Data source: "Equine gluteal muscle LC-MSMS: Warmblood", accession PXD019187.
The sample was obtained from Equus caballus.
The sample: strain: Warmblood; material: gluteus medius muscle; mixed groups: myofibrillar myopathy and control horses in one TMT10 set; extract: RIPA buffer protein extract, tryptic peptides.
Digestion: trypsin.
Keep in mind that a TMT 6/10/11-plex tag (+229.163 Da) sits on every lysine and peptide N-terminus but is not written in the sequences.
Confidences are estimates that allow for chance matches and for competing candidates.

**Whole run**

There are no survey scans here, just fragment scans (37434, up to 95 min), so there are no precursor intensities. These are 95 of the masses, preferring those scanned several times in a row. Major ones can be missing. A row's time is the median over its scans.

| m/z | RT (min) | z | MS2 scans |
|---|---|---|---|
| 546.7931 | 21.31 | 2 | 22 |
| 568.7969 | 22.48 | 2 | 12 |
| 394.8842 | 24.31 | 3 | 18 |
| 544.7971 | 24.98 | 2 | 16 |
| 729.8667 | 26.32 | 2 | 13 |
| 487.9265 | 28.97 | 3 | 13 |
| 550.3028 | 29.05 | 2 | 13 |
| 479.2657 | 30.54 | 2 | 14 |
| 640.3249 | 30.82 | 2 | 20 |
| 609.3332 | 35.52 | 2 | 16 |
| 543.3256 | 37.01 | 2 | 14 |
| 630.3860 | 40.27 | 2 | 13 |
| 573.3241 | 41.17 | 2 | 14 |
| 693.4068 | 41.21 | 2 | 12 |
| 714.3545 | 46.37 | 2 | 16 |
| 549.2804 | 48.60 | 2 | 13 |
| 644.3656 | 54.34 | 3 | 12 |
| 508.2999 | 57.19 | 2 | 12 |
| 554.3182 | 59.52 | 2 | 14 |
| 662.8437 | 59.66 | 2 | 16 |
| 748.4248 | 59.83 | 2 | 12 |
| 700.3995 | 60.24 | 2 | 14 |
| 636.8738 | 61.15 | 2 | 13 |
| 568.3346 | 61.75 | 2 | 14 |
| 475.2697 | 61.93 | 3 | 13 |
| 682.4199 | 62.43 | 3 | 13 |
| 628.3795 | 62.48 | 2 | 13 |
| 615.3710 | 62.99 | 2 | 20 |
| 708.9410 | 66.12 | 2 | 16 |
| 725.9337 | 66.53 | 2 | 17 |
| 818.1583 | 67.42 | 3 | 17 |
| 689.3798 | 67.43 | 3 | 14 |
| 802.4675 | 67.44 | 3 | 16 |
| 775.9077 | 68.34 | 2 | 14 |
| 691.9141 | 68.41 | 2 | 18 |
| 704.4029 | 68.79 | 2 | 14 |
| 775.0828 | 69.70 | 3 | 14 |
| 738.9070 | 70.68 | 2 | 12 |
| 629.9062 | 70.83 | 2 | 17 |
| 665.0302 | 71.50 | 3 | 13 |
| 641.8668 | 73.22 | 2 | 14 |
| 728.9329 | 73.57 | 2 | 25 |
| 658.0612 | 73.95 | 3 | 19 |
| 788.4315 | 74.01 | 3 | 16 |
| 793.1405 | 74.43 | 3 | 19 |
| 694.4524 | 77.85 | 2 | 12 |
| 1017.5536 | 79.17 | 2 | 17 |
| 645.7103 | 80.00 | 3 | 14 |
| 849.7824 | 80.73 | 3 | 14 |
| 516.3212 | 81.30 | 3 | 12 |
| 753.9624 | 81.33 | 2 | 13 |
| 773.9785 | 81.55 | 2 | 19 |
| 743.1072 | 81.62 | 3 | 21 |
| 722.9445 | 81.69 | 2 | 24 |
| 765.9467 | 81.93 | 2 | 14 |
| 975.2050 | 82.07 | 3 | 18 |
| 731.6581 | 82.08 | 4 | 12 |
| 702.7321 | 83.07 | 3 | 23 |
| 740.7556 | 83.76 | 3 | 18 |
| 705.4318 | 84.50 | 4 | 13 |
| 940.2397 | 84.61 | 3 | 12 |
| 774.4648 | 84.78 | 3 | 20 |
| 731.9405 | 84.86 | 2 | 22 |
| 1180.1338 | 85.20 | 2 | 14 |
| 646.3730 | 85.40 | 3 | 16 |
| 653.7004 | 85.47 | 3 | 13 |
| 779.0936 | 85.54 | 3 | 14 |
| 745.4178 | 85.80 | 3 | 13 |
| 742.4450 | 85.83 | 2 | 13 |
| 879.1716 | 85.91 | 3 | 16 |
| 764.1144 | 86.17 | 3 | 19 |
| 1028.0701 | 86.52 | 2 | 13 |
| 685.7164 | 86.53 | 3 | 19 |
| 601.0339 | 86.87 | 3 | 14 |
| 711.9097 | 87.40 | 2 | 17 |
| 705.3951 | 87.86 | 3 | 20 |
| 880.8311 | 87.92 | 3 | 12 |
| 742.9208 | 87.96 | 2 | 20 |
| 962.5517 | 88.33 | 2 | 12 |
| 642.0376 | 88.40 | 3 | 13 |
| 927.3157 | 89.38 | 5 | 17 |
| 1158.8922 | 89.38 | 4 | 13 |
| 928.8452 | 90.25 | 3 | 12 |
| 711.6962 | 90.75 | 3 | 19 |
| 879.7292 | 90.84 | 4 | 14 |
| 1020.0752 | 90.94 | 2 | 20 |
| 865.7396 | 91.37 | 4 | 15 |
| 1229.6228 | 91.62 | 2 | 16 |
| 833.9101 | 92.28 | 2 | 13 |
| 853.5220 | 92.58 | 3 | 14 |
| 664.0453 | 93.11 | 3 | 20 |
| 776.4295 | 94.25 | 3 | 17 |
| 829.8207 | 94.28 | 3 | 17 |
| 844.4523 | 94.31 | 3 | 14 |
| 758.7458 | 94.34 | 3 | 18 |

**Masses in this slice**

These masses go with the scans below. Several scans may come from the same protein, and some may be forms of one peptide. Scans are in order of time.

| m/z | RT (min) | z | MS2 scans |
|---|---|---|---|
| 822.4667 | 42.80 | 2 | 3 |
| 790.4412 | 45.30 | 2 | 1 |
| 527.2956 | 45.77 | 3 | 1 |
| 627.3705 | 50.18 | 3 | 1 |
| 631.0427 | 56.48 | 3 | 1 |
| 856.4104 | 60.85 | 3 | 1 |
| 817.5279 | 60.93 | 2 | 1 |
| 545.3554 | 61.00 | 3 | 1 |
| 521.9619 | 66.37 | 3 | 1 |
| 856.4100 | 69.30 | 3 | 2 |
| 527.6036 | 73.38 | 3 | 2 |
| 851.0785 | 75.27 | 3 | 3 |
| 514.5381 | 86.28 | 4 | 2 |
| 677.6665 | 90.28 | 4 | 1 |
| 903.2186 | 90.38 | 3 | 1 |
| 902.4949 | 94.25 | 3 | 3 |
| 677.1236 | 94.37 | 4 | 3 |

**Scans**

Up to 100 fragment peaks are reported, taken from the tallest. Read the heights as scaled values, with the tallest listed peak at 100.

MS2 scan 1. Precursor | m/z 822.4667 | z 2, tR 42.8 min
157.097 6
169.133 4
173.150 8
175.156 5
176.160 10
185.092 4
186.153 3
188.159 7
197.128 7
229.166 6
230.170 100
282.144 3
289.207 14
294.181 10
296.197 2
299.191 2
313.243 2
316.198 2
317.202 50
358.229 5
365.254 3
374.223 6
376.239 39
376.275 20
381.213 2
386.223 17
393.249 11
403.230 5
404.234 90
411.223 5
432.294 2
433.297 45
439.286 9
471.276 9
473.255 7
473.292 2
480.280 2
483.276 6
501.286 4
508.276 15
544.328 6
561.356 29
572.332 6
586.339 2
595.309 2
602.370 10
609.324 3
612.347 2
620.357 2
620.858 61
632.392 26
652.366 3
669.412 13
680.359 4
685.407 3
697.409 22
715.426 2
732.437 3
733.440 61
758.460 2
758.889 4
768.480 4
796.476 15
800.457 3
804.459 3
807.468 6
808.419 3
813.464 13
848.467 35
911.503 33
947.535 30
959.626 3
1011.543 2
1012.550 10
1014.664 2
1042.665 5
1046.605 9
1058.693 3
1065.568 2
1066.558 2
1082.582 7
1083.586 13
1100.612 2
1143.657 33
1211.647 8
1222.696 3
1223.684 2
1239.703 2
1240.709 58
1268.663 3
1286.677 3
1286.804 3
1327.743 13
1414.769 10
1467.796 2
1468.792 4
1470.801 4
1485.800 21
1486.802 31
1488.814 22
Explained peaks: 376.275 y1 +K; 433.297 y2 +G; 561.356 y3 +Q; 632.392 y4 +A; 733.440 y5 +T; 848.467 y6 +D; 947.535 y7 +V; 1046.605 y8 +V; 1143.657 y9 +P; 572.332 y9^2; 1240.709 y10 +P; 620.858 y10^2; 1327.743 y11 +S; 317.202 b1 +S; 404.234 b2 +S; 501.286 b3 +P; 697.409 b5 +PV; 796.476 b6 +V; 911.503 b7 +D; 1012.550 b8 +T; 1083.586 b9 +A; 1211.647 b10 +Q; 1268.663 b11 +G; 544.328 y3-NH3; 715.426 y5-H2O; 1222.696 y10-H2O; 1223.684 y10-NH3; 612.347 y10-NH3^2; 386.223 b2-H2O; 483.276 b3-H2O; 1065.568 b9-H2O; 289.207 a1; 376.239 a2; 473.292 a3; 669.412 a5; 768.480 a6; 813.464 precursor-H2O^2; 157.097 internal SP-CO; 169.133 internal PV-CO; 185.092 internal SP; 197.128 internal PV; 282.144 internal SPP; 294.181 internal PPV; 296.197 internal PVV; 381.213 internal SPPV; 393.249 internal PPVV; 411.223 internal PVVD; 508.276 internal PPVVD; 609.324 internal PPVVDT; 230.170 intact tag; 1066.558 b9-H2O+i
Peptide: SSPPVVDTAQGK
Conf.: high, 99%

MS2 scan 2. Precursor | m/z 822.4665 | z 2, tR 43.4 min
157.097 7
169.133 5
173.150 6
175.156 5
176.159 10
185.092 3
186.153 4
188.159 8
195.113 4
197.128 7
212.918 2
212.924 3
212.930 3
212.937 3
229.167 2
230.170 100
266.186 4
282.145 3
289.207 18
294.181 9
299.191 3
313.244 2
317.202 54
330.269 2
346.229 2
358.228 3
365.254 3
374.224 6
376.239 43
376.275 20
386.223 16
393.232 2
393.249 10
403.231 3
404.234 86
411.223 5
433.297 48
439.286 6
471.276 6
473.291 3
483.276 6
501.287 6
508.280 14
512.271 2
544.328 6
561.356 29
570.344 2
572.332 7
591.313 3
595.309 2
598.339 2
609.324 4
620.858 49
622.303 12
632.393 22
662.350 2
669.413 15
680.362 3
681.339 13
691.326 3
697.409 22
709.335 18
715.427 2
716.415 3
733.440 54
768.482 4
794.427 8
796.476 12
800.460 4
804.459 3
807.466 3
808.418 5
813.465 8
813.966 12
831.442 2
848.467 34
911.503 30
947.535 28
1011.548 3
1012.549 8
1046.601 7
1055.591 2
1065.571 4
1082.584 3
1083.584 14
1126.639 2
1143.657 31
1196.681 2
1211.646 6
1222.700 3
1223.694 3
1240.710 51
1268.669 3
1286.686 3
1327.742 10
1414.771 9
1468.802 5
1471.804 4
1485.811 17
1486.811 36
The same precursor as scan 1. Shared peaks include scan 1's y6, y7, y8, y9, y9^2, y10, y10^2 and y11.
Explained peaks: 376.275 y1 +K; 433.297 y2 +G; 561.356 y3 +Q; 632.393 y4 +A; 733.440 y5 +T; 848.467 y6 +D; 947.535 y7 +V; 1046.601 y8 +V; 1143.657 y9 +P; 572.332 y9^2; 1240.710 y10 +P; 620.858 y10^2; 1327.742 y11 +S; 317.202 b1 +S; 404.234 b2 +S; 501.287 b3 +P; 598.339 b4 +P; 697.409 b5 +V; 796.476 b6 +V; 911.503 b7 +D; 1012.549 b8 +T; 1083.584 b9 +A; 1211.646 b10 +Q; 1268.669 b11 +G; 544.328 y3-NH3; 715.427 y5-H2O; 716.415 y5-NH3; 831.442 y6-NH3; 1126.639 y9-NH3; 1222.700 y10-H2O; 386.223 b2-H2O; 483.276 b3-H2O; 1065.571 b9-H2O; 289.207 a1; 376.239 a2; 473.291 a3; 570.344 a4; 669.413 a5; 768.482 a6; 1055.591 a9; 813.465 precursor-H2O^2; 813.966 precursor-NH3^2; 157.097 internal SP-CO; 169.133 internal PV-CO; 185.092 internal SP; 195.113 internal PP; 197.128 internal PV; 282.145 internal SPP; 294.181 internal PPV; 393.249 internal PPVV; 411.223 internal PVVD; 508.280 internal PPVVD; 512.271 internal PVVDT; 609.324 internal PPVVDT; 230.170 intact tag; 1223.694 y10-H2O+i
Peptide: SSPPVVDTAQGK
Conf.: high, 99%

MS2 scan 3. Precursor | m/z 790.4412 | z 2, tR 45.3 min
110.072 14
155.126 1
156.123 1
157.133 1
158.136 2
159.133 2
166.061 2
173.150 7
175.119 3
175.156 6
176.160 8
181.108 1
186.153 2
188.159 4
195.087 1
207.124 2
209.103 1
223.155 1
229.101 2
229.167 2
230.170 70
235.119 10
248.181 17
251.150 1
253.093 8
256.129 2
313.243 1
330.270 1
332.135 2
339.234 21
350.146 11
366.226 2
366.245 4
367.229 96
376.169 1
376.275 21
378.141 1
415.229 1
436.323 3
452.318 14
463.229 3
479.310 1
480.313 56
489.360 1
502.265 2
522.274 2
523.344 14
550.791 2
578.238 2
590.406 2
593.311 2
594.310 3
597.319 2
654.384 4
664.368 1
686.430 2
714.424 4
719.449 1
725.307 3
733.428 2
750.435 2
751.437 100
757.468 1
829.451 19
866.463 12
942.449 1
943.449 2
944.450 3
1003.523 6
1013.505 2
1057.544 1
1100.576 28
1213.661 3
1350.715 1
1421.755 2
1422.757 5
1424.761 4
Explained peaks: 376.275 y1 +K; 523.344 y2 +F; 654.384 y3 +M; 751.437 y4 +P; 866.463 y5 +D; 1003.523 y6 +H; 502.265 y6^2; 1100.576 y7 +P; 550.791 y7^2; 1213.661 y8 +L; 367.229 b1 +H; 480.313 b2 +L; 714.424 b4 +PH; 829.451 b5 +D; 415.229 b5^2; 1057.544 b7 +PM; 733.428 y4-H2O; 339.234 a1; 452.318 a2; 686.430 a4; 207.124 internal PH-CO; 229.101 internal PM; 235.119 internal PH; 253.093 internal HD; 350.146 internal PHD; 376.169 internal PMF; 463.229 internal LPHD; 578.238 internal PHDPM; 725.307 internal PHDPMF; 110.072 Imm-H; 230.170 intact tag
Peptide: HLPHDPMFK
Conf.: high, 99%

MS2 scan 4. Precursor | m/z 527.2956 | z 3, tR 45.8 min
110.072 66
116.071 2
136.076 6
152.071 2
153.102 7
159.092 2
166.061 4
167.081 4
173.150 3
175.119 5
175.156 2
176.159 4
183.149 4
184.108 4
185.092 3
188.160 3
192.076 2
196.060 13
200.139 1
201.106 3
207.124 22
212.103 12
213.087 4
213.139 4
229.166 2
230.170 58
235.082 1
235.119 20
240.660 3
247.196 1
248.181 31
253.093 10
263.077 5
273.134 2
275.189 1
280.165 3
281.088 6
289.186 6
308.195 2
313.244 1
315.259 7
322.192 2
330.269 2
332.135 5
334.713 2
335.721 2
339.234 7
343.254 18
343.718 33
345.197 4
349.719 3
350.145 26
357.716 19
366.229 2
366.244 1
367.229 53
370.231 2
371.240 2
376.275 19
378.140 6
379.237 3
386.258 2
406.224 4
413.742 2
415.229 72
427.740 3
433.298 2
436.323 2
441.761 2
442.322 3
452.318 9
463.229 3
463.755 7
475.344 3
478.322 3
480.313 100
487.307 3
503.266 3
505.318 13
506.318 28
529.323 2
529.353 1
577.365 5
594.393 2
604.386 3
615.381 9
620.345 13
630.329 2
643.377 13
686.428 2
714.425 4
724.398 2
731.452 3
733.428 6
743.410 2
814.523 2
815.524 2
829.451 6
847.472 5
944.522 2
Same neutral mass as scan 3, at another charge and at about the same time. Shared peaks include scan 3's b1, b2, b4, b5, b5^2 and y1.
Explained peaks: 376.275 y1 +K; 367.229 b1 +H; 480.313 b2 +L; 240.660 b2^2; 577.365 b3 +P; 289.186 b3^2; 714.425 b4 +H; 357.716 b4^2; 829.451 b5 +D; 415.229 b5^2; 463.755 b6^2 +P; 506.318 y2-NH3; 733.428 y4-H2O; 406.224 b5-H2O^2; 339.234 a1; 452.318 a2; 686.428 a4; 185.092 internal DP-CO; 207.124 internal PH-CO; 213.087 internal DP; 235.119 internal PH; 253.093 internal HD; 350.145 internal PHD; 463.229 internal LPHD; 110.072 Imm-H; 230.170 intact tag
Peptide: HLPHDPMFK
Conf.: high, 99%

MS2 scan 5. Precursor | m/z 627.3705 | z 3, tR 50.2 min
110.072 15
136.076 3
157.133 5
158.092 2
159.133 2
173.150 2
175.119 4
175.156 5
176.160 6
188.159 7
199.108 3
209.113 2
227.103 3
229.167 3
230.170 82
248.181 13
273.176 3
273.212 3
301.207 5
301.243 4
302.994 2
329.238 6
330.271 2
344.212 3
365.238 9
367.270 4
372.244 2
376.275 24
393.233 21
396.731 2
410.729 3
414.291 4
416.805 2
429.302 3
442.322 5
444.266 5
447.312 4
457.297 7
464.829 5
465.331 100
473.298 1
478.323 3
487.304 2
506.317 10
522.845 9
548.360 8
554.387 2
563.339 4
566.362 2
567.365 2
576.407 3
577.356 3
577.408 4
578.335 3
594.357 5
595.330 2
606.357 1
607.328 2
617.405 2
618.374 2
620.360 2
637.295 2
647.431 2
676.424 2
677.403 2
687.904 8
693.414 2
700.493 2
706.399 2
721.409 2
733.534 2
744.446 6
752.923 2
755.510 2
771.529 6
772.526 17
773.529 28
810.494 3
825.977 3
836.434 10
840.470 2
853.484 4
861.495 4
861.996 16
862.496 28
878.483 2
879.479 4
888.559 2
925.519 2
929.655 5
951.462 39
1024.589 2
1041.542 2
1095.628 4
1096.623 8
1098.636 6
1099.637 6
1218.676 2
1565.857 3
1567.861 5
Explained peaks: 376.275 y1 +K; 733.534 y2 +K; 367.270 y2^2; 416.805 y3^2 +V; 929.655 y4 +P; 465.331 y4^2; 522.845 y5^2 +D; 687.904 y9^2; 744.446 y10^2 +L; 393.233 b1 +Y; 506.317 b2 +L; 563.339 b3 +G; 620.360 b4 +G; 721.409 b5 +T; 836.434 b6 +D; 951.462 b7 +D; 752.923 b10^2 +PVK; 365.238 a1; 478.323 a2; 693.414 a5; 554.387 internal PVK; 136.076 Imm-Y; 230.170 intact tag
Peptide: YLGGTDDPVKK
Conf.: high, 99%

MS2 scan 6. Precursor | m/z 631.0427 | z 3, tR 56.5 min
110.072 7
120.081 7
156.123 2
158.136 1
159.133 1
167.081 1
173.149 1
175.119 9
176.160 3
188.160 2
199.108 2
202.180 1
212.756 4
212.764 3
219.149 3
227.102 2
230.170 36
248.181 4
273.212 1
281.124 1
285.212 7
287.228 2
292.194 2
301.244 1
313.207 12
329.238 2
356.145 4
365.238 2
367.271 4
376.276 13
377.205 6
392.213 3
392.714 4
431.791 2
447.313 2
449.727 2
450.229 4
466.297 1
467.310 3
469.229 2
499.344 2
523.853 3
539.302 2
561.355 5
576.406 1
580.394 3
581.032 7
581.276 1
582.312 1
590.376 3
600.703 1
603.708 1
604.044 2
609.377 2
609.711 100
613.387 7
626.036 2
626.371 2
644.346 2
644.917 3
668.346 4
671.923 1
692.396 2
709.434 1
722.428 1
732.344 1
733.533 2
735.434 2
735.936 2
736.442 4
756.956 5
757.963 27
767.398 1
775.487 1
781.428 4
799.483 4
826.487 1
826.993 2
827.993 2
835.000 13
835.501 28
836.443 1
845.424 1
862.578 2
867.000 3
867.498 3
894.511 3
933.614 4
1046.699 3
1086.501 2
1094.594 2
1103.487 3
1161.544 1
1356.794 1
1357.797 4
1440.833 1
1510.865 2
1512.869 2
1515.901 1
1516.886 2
Explained peaks: 376.276 y1 +K; 733.533 y2 +K; 367.271 y2^2; 862.578 y3 +E; 431.791 y3^2; 933.614 y4 +A; 467.310 y4^2; 1046.699 y5 +L; 523.853 y5^2; 580.394 y6^2 +I; 644.917 y7^2 +E; 709.434 y8^2 +E; 757.963 y9^2 +P; 377.205 b1 +M(ox); 732.344 b4 +PEE; 845.424 b5 +I; 539.302 b3-CH4SO; 668.346 b4-CH4SO; 781.428 b5-CH4SO; 894.511 b6-CH4SO; 1094.594 b8-CH4SO; 609.711 precursor-CH4SO^3; 230.170 intact tag
Peptide: M(ox)PEEILAEKK
Conf.: high, 99%

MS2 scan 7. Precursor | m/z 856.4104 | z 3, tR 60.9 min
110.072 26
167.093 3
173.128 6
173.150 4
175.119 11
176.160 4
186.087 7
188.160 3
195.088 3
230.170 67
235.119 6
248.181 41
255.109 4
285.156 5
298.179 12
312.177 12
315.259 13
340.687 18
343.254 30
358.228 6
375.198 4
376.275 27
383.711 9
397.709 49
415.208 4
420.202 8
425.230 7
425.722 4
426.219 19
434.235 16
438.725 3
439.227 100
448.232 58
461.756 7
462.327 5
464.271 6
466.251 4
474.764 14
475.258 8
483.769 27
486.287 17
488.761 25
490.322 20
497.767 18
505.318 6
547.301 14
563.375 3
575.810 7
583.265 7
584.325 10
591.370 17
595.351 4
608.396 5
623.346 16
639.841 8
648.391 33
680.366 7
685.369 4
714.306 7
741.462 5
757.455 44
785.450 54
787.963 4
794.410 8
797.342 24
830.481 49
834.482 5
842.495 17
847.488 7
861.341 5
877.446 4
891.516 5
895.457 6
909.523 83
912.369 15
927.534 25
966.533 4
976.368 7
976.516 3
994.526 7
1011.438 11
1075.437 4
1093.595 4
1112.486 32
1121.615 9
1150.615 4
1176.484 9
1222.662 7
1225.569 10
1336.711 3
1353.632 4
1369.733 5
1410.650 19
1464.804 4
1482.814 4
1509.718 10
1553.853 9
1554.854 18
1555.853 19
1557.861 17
Explained peaks: 175.119 y1 +R; 420.202 y4 +GGM; 583.265 y5 +Y; 714.306 y6 +M; 861.341 y7 +M(ox); 976.368 y8 +D; 1075.437 y9 +V; 1176.484 y10 +T; 358.228 b1 +Q; 486.287 b2 +Q; 623.346 b3 +H; 312.177 b3^2; 680.366 b4 +G; 340.687 b4^2; 794.410 b5 +N; 397.709 b5^2; 895.457 b6 +T; 448.232 b6^2; 994.526 b7 +V; 497.767 b7^2; 1093.595 b8 +V; 547.301 b8^2; 1150.615 b9 +G; 575.810 b9^2; 639.841 b10^2 +Q; 797.342 y7-CH4SO; 912.369 y8-CH4SO; 1011.438 y9-CH4SO; 1112.486 y10-CH4SO; 1225.569 y11-CH4SO; 1353.632 y12-CH4SO; 1410.650 y13-CH4SO; 1509.718 y14-CH4SO; 877.446 b6-H2O; 439.227 b6-H2O^2; 976.516 b7-H2O; 488.761 b7-H2O^2; 595.351 a3; 966.533 a7; 285.156 internal VGQ; 110.072 Imm-H; 230.170 intact tag
Peptide: QQHGNTVVGQITVDM(ox)MYGGMR
Conf.: fairly high, 90%
Other candidates: QQHGNTVVGQITVDMM(ox)YGGMR [very low, 5%]

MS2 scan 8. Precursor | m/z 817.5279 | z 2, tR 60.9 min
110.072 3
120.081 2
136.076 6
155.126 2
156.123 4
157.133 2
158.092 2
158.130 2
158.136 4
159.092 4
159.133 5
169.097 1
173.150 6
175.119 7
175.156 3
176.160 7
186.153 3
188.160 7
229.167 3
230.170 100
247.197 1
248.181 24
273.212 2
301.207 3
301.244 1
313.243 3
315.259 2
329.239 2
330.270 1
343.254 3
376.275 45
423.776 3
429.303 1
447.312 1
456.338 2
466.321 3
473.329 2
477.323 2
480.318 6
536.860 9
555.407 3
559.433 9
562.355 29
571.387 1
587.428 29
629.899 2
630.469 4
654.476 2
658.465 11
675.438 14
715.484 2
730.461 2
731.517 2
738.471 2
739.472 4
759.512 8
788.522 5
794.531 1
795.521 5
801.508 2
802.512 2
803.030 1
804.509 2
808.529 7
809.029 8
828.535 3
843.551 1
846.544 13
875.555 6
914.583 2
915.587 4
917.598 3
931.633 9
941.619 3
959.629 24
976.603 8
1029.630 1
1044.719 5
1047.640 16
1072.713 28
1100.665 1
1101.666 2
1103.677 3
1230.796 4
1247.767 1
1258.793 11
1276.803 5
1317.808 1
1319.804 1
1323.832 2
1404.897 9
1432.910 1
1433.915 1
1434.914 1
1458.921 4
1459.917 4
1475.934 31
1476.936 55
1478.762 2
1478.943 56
Explained peaks: 376.275 y1 +K; 562.355 y2 +W; 675.438 y3 +L; 788.522 y4 +L; 875.555 y5 +S; 976.603 y6 +T; 1047.640 y7 +A; 587.428 b1 +K; 658.465 b2 +A; 759.512 b3 +T; 846.544 b4 +S; 423.776 b4^2; 959.629 b5 +L; 480.318 b5^2; 1072.713 b6 +L; 536.860 b6^2; 1258.793 b7 +W; 629.899 b7^2; 1029.630 y7-H2O; 828.535 b4-H2O; 941.619 b5-H2O; 559.433 a1; 630.469 a2; 731.517 a3; 931.633 a5; 1044.719 a6; 1230.796 a7; 808.529 precursor-H2O^2; 159.092 Imm-W; 230.170 intact tag; 809.029 precursor-H2O^2+i
Peptide: KATSLLWK
Conf.: high, 99%

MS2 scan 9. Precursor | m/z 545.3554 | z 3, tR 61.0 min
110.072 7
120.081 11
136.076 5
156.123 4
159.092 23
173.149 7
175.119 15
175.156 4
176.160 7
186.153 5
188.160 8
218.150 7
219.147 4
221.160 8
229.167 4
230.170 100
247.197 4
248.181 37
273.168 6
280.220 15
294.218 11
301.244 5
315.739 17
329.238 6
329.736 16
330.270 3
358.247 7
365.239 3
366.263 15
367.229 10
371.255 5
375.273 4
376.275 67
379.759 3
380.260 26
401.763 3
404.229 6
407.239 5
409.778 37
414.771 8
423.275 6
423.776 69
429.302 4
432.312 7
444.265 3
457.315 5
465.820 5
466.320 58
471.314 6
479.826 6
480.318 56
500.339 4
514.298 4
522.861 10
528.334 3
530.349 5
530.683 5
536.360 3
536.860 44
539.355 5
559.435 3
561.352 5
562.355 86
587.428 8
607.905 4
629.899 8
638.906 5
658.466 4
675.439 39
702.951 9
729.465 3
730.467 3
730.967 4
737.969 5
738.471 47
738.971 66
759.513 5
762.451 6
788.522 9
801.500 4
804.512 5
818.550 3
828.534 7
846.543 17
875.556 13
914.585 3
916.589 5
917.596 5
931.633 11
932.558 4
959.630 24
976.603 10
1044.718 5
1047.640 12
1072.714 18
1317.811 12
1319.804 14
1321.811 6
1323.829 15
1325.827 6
Same neutral mass as scan 8, in a different charge state and at about the same time. Recurring here: that scan's b7^2, y1, y2, y3, y4, y5, y6 and y7.
Explained peaks: 376.275 y1 +K; 562.355 y2 +W; 675.439 y3 +L; 788.522 y4 +L; 875.556 y5 +S; 976.603 y6 +T; 1047.640 y7 +A; 587.428 b1 +K; 294.218 b1^2; 658.466 b2 +A; 329.736 b2^2; 759.513 b3 +T; 380.260 b3^2; 846.543 b4 +S; 423.776 b4^2; 959.630 b5 +L; 480.318 b5^2; 1072.714 b6 +L; 536.860 b6^2; 629.899 b7^2 +W; 273.168 y2-NH3^2; 371.255 b3-H2O^2; 828.534 b4-H2O; 414.771 b4-H2O^2; 471.314 b5-H2O^2; 559.435 a1; 818.550 a4; 931.633 a5; 1044.718 a6; 539.355 precursor-H2O^3; 159.092 Imm-W; 230.170 intact tag
Peptide: KATSLLWK
Conf.: high, 99%

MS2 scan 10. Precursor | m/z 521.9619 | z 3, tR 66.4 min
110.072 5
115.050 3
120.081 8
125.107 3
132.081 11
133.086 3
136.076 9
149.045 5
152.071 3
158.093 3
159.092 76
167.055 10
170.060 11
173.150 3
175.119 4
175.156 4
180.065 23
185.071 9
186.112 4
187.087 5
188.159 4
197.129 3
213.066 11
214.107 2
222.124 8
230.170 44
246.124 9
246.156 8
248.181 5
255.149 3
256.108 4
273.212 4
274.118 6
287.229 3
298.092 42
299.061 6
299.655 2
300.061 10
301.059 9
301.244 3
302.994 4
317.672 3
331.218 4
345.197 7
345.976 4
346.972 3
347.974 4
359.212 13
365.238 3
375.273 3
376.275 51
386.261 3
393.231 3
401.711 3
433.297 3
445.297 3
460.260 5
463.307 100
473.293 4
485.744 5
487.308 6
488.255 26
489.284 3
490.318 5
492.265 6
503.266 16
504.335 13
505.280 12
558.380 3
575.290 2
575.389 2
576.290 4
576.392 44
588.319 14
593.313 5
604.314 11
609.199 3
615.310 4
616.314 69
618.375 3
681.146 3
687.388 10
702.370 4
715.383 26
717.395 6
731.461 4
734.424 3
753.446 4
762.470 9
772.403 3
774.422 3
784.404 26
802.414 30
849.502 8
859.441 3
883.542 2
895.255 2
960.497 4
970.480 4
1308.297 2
Explained peaks: 376.275 y1 +K; 463.307 y2 +S; 576.392 y3 +L; 762.470 y4 +W; 849.502 y5 +S; 359.212 b1 +E; 488.255 b2 +E; 616.314 b3 +Q; 715.383 b4 +V; 802.414 b5 +S; 445.297 y2-H2O; 558.380 y3-H2O; 784.404 b5-H2O; 970.480 b6-H2O; 331.218 a1; 460.260 a2; 588.319 a3; 687.388 a4; 774.422 a5; 246.124 internal SW-CO; 256.108 internal SW-H2O; 274.118 internal SW; 159.092 Imm-W; 230.170 intact tag
Peptide: EEQVSWLSK
Conf.: high, 99%

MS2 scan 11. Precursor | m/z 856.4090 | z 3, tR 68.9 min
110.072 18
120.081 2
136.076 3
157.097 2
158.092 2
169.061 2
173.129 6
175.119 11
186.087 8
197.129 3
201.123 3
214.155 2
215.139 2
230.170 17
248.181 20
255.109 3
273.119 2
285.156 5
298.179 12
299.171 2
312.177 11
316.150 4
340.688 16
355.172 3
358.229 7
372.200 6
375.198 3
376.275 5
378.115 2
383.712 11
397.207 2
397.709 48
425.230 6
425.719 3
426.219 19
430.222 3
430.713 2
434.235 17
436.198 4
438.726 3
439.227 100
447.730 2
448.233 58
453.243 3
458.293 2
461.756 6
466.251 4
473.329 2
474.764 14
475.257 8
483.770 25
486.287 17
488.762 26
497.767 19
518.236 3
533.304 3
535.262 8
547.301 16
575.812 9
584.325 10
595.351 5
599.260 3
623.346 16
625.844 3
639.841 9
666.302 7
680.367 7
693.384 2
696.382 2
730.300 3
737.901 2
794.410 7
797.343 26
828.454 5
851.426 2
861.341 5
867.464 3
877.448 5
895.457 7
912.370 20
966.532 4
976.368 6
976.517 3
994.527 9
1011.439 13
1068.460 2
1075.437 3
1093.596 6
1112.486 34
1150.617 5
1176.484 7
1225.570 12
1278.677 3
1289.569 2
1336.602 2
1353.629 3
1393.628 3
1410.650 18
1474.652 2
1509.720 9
Same precursor as scan 7, but 8 min later. A modification may sit on another residue here, which would move the fragments between the two sites. Recurring here: scan 7's b9, b9^2, b10^2, y1, y7, y8, y9 and y10.
Explained peaks: 175.119 y1 +R; 436.198 y4 +GGM(ox); 599.260 y5 +Y; 730.300 y6 +M; 861.341 y7 +M; 976.368 y8 +D; 1075.437 y9 +V; 1176.484 y10 +T; 1289.569 y11 +I; 1474.652 y13 +GQ; 358.229 b1 +Q; 486.287 b2 +Q; 623.346 b3 +H; 312.177 b3^2; 680.367 b4 +G; 340.688 b4^2; 794.410 b5 +N; 397.709 b5^2; 895.457 b6 +T; 448.233 b6^2; 994.527 b7 +V; 497.767 b7^2; 1093.596 b8 +V; 547.301 b8^2; 1150.617 b9 +G; 575.812 b9^2; 1278.677 b10 +Q; 639.841 b10^2; 696.382 b11^2 +I; 158.092 y1-NH3; 372.200 y4-CH4SO; 535.262 y5-CH4SO; 666.302 y6-CH4SO; 797.343 y7-CH4SO; 912.370 y8-CH4SO; 1011.439 y9-CH4SO; 1112.486 y10-CH4SO; 1225.570 y11-CH4SO; 1353.629 y12-CH4SO; 1410.650 y13-CH4SO; 1509.720 y14-CH4SO; 877.448 b6-H2O; 439.227 b6-H2O^2; 976.517 b7-H2O; 488.762 b7-H2O^2; 737.901 b12-H2O^2; 458.293 a2; 595.351 a3; 867.464 a6; 966.532 a7; 157.097 internal VG; 173.129 internal TV-CO; 186.087 internal GQ; 197.129 internal IT-H2O; 201.123 internal TV; 215.139 internal IT; 255.109 internal GNT-H2O; 273.119 internal GNT; 285.156 internal VGQ; 299.171 internal GQI; 316.150 internal TVD; 378.115 internal DMM; 110.072 Imm-H; 136.076 Imm-Y; 230.170 intact tag
Peptide: QQHGNTVVGQITVDMMYGGM(ox)R
Conf.: fairly high, 95%

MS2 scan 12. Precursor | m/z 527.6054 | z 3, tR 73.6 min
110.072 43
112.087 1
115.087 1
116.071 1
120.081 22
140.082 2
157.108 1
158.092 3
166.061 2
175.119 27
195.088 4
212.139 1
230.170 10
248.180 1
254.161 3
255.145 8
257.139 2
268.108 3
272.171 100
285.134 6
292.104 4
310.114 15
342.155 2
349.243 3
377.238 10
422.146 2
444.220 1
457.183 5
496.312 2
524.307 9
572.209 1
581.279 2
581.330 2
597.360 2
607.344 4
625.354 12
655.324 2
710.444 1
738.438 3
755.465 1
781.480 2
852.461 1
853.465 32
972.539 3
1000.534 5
Explained peaks: 175.119 y1 +R; 272.171 y2 +P; 444.220 y4 +GD; 581.279 y5 +H; 377.238 b1 +F; 524.307 b2 +F; 625.354 b3 +T; 738.438 b4 +L; 853.465 b5 +D; 1000.534 b6 +F; 655.324 b9^2 +HGD; 157.108 y1-H2O; 158.092 y1-NH3; 254.161 y2-H2O; 255.145 y2-NH3; 607.344 b3-H2O; 349.243 a1; 496.312 a2; 597.360 a3; 710.444 a4; 972.539 a6; 195.088 internal HG; 257.139 internal FH-CO; 285.134 internal FH; 310.114 internal HGD; 342.155 internal FHG; 457.183 internal DFHG; 110.072 Imm-H; 112.087 Imm-R-NH3; 120.081 Imm-F; 230.170 intact tag
Peptide: FFTLDFHGDPR
Conf.: high, 99%

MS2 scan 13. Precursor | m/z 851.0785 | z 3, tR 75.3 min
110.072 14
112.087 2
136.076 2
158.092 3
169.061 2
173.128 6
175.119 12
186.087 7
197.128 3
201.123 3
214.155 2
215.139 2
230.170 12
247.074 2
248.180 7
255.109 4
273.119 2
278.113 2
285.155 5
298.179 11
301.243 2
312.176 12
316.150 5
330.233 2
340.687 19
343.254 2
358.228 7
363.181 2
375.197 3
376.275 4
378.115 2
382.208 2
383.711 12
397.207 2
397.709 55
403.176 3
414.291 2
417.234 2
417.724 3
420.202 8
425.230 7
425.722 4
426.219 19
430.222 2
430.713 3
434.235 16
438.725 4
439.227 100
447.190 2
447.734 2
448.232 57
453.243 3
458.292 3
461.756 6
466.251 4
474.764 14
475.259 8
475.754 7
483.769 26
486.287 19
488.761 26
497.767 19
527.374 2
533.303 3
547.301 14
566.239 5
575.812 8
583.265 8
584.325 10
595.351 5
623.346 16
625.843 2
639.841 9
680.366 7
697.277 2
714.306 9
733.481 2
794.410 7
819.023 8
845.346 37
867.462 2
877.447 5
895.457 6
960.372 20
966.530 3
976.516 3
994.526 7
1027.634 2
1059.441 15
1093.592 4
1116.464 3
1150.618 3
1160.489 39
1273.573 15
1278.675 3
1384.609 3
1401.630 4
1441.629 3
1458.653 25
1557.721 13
Against scan 11, the neutral mass is about 15.99 Da lighter. Recurring here: that scan's b7^2, b8, b8^2, b9, b9^2, b10, b10^2 and y1. Moved by the same mass: scan 11's y4 to 420.202, y5 to 583.265, y6 to 714.306, y7 to 845.346, y8 to 960.372.
Explained peaks: 175.119 y1 +R; 363.181 y3 +GM; 420.202 y4 +G; 583.265 y5 +Y; 714.306 y6 +M; 845.346 y7 +M; 960.372 y8 +D; 1059.441 y9 +V; 1160.489 y10 +T; 1273.573 y11 +I; 1401.630 y12 +Q; 1458.653 y13 +G; 1557.721 y14 +V; 358.228 b1 +Q; 486.287 b2 +Q; 623.346 b3 +H; 312.176 b3^2; 680.366 b4 +G; 340.687 b4^2; 794.410 b5 +N; 397.709 b5^2; 895.457 b6 +T; 448.232 b6^2; 994.526 b7 +V; 497.767 b7^2; 1093.592 b8 +V; 547.301 b8^2; 1150.618 b9 +G; 575.812 b9^2; 1278.675 b10 +Q; 639.841 b10^2; 158.092 y1-NH3; 403.176 y4-NH3; 566.239 y5-NH3; 697.277 y6-NH3; 1384.609 y12-NH3; 1441.629 y13-NH3; 877.447 b6-H2O; 439.227 b6-H2O^2; 976.516 b7-H2O; 488.761 b7-H2O^2; 330.233 a1; 458.292 a2; 595.351 a3; 867.462 a6; 966.530 a7; 173.128 internal TV-CO; 186.087 internal GQ; 197.128 internal IT-H2O; 201.123 internal TV; 215.139 internal IT; 247.074 internal DM; 255.109 internal GNT-H2O; 273.119 internal GNT; 278.113 internal YGG; 285.155 internal VGQ; 316.150 internal TVD; 378.115 internal DMM; 447.190 internal TVDM; 110.072 Imm-H; 112.087 Imm-R-NH3; 136.076 Imm-Y; 230.170 intact tag
Peptide: QQHGNTVVGQITVDMMYGGMR
Conf.: high, 99%

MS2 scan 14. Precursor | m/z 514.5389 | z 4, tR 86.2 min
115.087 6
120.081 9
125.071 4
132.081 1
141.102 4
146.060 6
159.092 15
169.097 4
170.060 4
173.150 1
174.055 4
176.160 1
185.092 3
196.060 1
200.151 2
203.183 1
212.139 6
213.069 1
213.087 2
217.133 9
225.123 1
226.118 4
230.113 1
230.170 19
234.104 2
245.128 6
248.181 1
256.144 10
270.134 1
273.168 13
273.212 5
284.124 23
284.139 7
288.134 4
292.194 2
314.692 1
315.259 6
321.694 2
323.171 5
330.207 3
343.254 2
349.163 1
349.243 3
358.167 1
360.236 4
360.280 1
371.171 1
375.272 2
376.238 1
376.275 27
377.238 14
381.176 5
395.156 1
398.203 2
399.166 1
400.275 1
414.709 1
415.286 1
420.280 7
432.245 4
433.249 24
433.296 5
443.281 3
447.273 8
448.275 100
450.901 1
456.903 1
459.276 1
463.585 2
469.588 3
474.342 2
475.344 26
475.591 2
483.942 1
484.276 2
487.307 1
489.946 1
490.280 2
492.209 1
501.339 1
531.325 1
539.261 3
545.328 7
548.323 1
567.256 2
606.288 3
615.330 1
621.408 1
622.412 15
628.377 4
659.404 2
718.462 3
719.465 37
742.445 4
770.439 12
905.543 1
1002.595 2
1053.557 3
Explained peaks: 376.275 y1 +K; 475.344 y2 +V; 622.412 y3 +F; 719.465 y4 +P; 360.236 y4^2; 905.543 y5 +W; 1002.595 y6 +P; 377.238 b1 +F; 448.275 b2 +A; 545.328 b3 +P; 770.439 b5 +PQ; 1053.557 b8 +PAD; 349.243 a1; 420.280 a2; 742.445 a5; 141.102 internal AP-CO; 169.097 internal AP; 185.092 internal DP-CO; 213.087 internal DP; 217.133 internal PF-CO; 226.118 internal PQ; 245.128 internal PF; 256.144 internal PW-CO; 284.124 internal PAD; 284.139 internal PW; 323.171 internal PPQ; 381.176 internal PADP; 399.166 internal DPW; 567.256 internal PADPW; 606.288 internal PPQPAD; 120.081 Imm-F; 159.092 Imm-W; 230.170 intact tag
Peptide: FAPPQPADPWPFVK
Conf.: high, 99%

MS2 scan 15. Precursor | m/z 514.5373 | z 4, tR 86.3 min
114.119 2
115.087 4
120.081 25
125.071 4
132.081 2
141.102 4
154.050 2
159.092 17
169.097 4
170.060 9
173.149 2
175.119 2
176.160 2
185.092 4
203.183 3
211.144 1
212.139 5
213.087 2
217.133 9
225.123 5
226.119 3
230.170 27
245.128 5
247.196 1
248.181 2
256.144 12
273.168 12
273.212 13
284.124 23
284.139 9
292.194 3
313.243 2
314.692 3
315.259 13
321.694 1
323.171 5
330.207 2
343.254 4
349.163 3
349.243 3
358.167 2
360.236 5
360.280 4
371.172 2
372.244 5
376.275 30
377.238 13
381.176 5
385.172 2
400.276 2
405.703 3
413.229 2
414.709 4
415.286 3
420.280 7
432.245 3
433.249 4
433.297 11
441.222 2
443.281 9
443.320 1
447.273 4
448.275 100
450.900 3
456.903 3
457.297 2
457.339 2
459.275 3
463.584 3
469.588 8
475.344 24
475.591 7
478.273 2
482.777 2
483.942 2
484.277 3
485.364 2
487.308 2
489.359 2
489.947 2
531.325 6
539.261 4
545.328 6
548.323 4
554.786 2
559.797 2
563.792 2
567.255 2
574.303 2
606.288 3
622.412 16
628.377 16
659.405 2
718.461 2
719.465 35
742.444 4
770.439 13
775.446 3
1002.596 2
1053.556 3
Same precursor as scan 14 and at about the same time. Recurring here: that scan's b5, b8, y1, y2, y3, y4, y4^2 and y6.
Explained peaks: 376.275 y1 +K; 475.344 y2 +V; 622.412 y3 +F; 719.465 y4 +P; 360.236 y4^2; 1002.596 y6 +PW; 377.238 b1 +F; 448.275 b2 +A; 545.328 b3 +P; 770.439 b5 +PQ; 1053.556 b8 +PAD; 457.339 y2-H2O; 349.243 a1; 420.280 a2; 742.444 a5; 141.102 internal AP-CO; 169.097 internal AP; 185.092 internal DP-CO; 213.087 internal DP; 217.133 internal PF-CO; 226.119 internal PQ; 245.128 internal PF; 256.144 internal PW-CO; 284.124 internal PAD; 284.139 internal PW; 323.171 internal PPQ; 381.176 internal PADP; 567.255 internal PADPW; 606.288 internal PPQPAD; 120.081 Imm-F; 159.092 Imm-W; 230.170 intact tag
Peptide: FAPPQPADPWPFVK
Conf.: high, 99%

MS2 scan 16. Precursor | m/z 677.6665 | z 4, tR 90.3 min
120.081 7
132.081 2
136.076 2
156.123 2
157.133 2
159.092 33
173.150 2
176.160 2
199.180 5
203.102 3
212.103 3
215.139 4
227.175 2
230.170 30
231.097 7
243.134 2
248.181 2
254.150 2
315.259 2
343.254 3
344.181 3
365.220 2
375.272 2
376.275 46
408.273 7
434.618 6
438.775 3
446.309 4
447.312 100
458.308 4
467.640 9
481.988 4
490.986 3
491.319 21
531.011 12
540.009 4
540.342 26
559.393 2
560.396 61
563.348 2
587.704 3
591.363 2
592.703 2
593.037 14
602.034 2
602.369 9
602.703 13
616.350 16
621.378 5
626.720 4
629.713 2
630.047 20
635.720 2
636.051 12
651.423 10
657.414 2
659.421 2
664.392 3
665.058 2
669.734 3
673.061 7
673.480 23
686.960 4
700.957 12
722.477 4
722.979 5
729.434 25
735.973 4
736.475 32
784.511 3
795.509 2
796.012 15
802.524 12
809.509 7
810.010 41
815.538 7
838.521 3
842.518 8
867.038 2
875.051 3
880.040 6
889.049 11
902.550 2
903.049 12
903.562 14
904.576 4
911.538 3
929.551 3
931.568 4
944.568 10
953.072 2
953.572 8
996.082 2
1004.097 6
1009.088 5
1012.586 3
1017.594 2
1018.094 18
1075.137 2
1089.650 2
Explained peaks: 376.275 y1 +K; 447.312 y2 +A; 560.396 y3 +L; 673.480 y4 +L; 802.524 y5 +E; 903.562 y6 +T; 1089.650 y7 +W; 343.254 b1 +L; 815.538 b3 +KD; 408.273 b3^2; 651.423 b5^2 +KE; 434.618 b5^3; 700.957 b6^2 +V; 467.640 b6^3; 736.475 b7^2 +A; 491.319 b7^3; 810.010 b8^2 +F; 540.342 b8^3; 903.049 b9^2 +W; 602.369 b9^3; 953.572 b10^2 +T; 636.051 b10^3; 1018.094 b11^2 +E; 784.511 y5-H2O; 944.568 b10-H2O^2; 1009.088 b11-H2O^2; 315.259 a1; 199.180 internal LL-CO; 203.102 internal TE-CO; 215.139 internal EL-CO; 227.175 internal LL; 231.097 internal TE; 243.134 internal EL; 344.181 internal TEL; 657.414 internal KEVA; 120.081 Imm-F; 159.092 Imm-W; 230.170 intact tag; 602.703 b9^3+i; 904.576 y6+i
Peptide: LKDKEVAFWTELLAK
Conf.: high, 99%

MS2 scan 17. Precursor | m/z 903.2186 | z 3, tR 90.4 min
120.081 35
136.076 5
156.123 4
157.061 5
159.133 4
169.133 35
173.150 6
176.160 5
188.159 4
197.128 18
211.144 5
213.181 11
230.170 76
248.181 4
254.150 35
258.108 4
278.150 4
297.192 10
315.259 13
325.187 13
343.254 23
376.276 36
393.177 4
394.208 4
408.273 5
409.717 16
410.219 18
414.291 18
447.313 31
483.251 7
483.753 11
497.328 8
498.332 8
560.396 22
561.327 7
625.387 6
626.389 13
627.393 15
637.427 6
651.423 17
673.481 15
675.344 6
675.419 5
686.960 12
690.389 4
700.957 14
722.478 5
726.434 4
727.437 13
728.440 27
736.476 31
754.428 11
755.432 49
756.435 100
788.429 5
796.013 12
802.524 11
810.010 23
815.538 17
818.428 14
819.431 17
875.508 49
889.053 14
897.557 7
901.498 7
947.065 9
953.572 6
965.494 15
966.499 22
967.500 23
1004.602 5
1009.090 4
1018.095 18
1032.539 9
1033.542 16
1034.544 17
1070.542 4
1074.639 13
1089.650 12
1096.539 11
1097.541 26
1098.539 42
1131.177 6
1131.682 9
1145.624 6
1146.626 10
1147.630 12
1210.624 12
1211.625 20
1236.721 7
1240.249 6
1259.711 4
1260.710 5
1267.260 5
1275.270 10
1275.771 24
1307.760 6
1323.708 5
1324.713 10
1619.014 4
Same neutral mass as scan 16, in a different charge state and at about the same time. Shared peaks include scan 16's b10^2, b11^2, y1, y2, y3, y4, y5 and y7.
Explained peaks: 376.276 y1 +K; 447.313 y2 +A; 560.396 y3 +L; 673.481 y4 +L; 802.524 y5 +E; 1089.650 y7 +WT; 1236.721 y8 +F; 1307.760 y9 +A; 947.065 y12^2 +KEV; 343.254 b1 +L; 815.538 b3 +KD; 408.273 b3^2; 651.423 b5^2 +KE; 700.957 b6^2 +V; 736.476 b7^2 +A; 1619.014 b8 +F; 810.010 b8^2; 953.572 b10^2 +WT; 1018.095 b11^2 +E; 1074.639 b12^2 +L; 1131.177 b13^2 +L; 1009.090 b11-H2O^2; 315.259 a1; 120.081 Imm-F; 230.170 intact tag; 1131.682 b13^2+i
Peptide: LKDKEVAFWTELLAK
Conf.: high, 99%

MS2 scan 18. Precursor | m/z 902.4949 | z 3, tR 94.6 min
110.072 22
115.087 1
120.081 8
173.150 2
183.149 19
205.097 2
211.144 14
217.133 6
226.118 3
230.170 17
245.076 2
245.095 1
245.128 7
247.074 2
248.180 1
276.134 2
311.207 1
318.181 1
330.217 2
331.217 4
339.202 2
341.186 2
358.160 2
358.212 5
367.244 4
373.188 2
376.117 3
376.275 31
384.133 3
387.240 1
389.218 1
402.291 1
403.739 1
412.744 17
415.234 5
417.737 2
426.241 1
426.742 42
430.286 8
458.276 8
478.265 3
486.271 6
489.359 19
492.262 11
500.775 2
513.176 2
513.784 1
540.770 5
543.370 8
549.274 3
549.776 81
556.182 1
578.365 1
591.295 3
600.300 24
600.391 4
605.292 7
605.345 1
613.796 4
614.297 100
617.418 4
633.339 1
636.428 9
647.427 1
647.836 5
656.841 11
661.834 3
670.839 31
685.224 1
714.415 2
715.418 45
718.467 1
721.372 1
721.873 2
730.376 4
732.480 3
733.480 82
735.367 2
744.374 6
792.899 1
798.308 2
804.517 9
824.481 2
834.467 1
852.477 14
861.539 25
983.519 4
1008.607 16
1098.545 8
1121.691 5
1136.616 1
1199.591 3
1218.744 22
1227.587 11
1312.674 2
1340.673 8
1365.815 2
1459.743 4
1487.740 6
Explained peaks: 376.275 y1 +K; 489.359 y2 +L; 636.428 y3 +F; 733.480 y4 +P; 367.244 y4^2; 804.517 y5 +A; 861.539 y6 +G; 1008.607 y7 +F; 1121.691 y8 +L; 1218.744 y9 +P; 1365.815 y10 +F; 331.217 b1 +T; 430.286 b2 +V; 543.370 b3 +I; 600.391 b4 +G; 715.418 b5 +D; 852.477 b6 +H; 426.742 b6^2; 983.519 b7 +M; 492.262 b7^2; 1098.545 b8 +D; 549.776 b8^2; 1227.587 b9 +E; 614.297 b9^2; 1340.673 b10 +L; 670.839 b10^2; 1487.740 b11 +F; 744.374 b11^2; 792.899 b12^2 +P; 834.467 b6-H2O; 417.737 b6-H2O^2; 540.770 b8-H2O^2; 605.292 b9-H2O^2; 661.834 b10-H2O^2; 735.367 b11-H2O^2; 402.291 a2; 824.481 a6; 1199.591 a9; 1312.674 a10; 1459.743 a11; 183.149 internal PL-CO; 205.097 internal FG; 211.144 internal PL; 217.133 internal FP-CO; 226.118 internal GAP; 245.076 internal DE; 245.128 internal FP; 247.074 internal MD; 276.134 internal FGA; 318.181 internal LFG; 358.160 internal DEL; 358.212 internal LFP; 373.188 internal FGAP; 376.117 internal MDE; 384.133 internal DHM; 389.218 internal LFGA; 415.234 internal PLFG; 486.271 internal PLFGA; 513.176 internal HMDE; 110.072 Imm-H; 120.081 Imm-F; 230.170 intact tag
Peptide: TVIGDHMDELFPLFGAPFLK
Conf.: high, 99%

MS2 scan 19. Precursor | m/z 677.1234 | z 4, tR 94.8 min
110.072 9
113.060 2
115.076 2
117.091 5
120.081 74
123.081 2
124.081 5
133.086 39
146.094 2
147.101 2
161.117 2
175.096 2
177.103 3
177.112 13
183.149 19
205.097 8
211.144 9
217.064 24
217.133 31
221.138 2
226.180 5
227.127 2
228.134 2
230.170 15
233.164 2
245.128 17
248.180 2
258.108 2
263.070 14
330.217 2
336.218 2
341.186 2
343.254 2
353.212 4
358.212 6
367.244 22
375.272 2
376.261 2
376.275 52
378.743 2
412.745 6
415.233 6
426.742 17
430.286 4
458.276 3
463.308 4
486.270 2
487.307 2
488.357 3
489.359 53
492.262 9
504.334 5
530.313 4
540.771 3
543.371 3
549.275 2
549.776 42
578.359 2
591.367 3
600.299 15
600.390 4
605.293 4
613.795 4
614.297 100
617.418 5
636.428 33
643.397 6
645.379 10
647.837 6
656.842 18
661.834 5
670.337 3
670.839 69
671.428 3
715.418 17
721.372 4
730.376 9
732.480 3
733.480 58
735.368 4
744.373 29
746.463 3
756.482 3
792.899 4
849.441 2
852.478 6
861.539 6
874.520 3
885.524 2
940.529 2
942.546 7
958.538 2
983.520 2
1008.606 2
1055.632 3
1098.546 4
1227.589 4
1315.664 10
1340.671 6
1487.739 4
The same neutral mass as scan 18, in a different charge state and at about the same time. Shared peaks include that scan's b12^2, y1, y2, y3, y4, y4^2, y6 and y7.
Explained peaks: 376.275 y1 +K; 489.359 y2 +L; 636.428 y3 +F; 733.480 y4 +P; 367.244 y4^2; 861.539 y6 +GA; 1008.606 y7 +F; 430.286 b2 +TV; 543.371 b3 +I; 600.390 b4 +G; 715.418 b5 +D; 852.478 b6 +H; 426.742 b6^2; 983.520 b7 +M; 492.262 b7^2; 1098.546 b8 +D; 549.776 b8^2; 1227.589 b9 +E; 614.297 b9^2; 1340.671 b10 +L; 670.839 b10^2; 1487.739 b11 +F; 744.373 b11^2; 792.899 b12^2 +P; 849.441 b13^2 +L; 540.771 b8-H2O^2; 605.293 b9-H2O^2; 661.834 b10-H2O^2; 735.368 b11-H2O^2; 177.103 internal FG-CO; 183.149 internal PL-CO; 205.097 internal FG; 211.144 internal PL; 217.133 internal FP-CO; 245.128 internal FP; 358.212 internal LFP; 415.233 internal PLFG; 486.270 internal PLFGA; 110.072 Imm-H; 120.081 Imm-F; 230.170 intact tag
Peptide: TVIGDHMDELFPLFGAPFLK
Conf.: high, 99%

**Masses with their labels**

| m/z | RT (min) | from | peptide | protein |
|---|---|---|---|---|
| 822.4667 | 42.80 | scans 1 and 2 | SSPPVVDTAQGK | Carboxylic ester hydrolase (A0A3Q2LAR7) |
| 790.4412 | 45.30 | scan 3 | HLPHDPMFK | Citrate synthase (F6XMS1) |
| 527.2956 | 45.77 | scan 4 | HLPHDPMFK | Citrate synthase (F6XMS1) |
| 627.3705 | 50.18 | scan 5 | YLGGTDDPVKK | Carboxylic ester hydrolase (A0A3Q2LAR7) (or a close relative) |
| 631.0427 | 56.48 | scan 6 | M(ox)PEEILAEKK | Carboxylic ester hydrolase (A0A3Q2LAR7) |
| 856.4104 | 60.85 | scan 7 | QQHGNTVVGQITVDM(ox)MYGGMR (site uncertain) | Citrate synthase (F6XMS1) |
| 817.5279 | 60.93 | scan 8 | KATSLLWK | Carboxylic ester hydrolase (A0A3Q2LAR7) |
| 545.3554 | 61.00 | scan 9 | KATSLLWK | Carboxylic ester hydrolase (A0A3Q2LAR7) |
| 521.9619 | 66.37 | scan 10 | EEQVSWLSK | Citrate synthase (F6XMS1) |
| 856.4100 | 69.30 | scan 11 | QQHGNTVVGQITVDMMYGGM(ox)R | Citrate synthase (F6XMS1) |
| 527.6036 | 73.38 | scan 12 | FFTLDFHGDPR | Carboxylic ester hydrolase (A0A3Q2LAR7) |
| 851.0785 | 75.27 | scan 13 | QQHGNTVVGQITVDMMYGGMR | Citrate synthase (F6XMS1) |
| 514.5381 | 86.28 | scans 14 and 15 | FAPPQPADPWPFVK | Carboxylic ester hydrolase (A0A3Q2LAR7) |
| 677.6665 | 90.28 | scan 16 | LKDKEVAFWTELLAK | Carboxylic ester hydrolase (A0A3Q2LAR7) |
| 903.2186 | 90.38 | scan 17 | LKDKEVAFWTELLAK | Carboxylic ester hydrolase (A0A3Q2LAR7) |
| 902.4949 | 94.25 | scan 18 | TVIGDHMDELFPLFGAPFLK | Carboxylic ester hydrolase (A0A3Q2LAR7) |
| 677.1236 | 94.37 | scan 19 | TVIGDHMDELFPLFGAPFLK | Carboxylic ester hydrolase (A0A3Q2LAR7) |

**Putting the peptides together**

- Scans 1, 2, 5, 6, 8, 9, 12, 14, 15, 16, 17, 18 and 19: 8 peptides of Carboxylic ester hydrolase (LOC100051065, A0A3Q2LAR7). These scans cover residues 21-32, 65-78, 302-312, 330-339, 375-382, 401-411, 461-480 and 537-551 of its 565 residues. 1 of the peptides could also come from a close relative.
- Scans 3, 4, 7, 10, 11 and 13: 3 peptides of Citrate synthase (CS, F6XMS1). These scans cover residues 53-73, 131-139 and 367-375 of its 436 residues.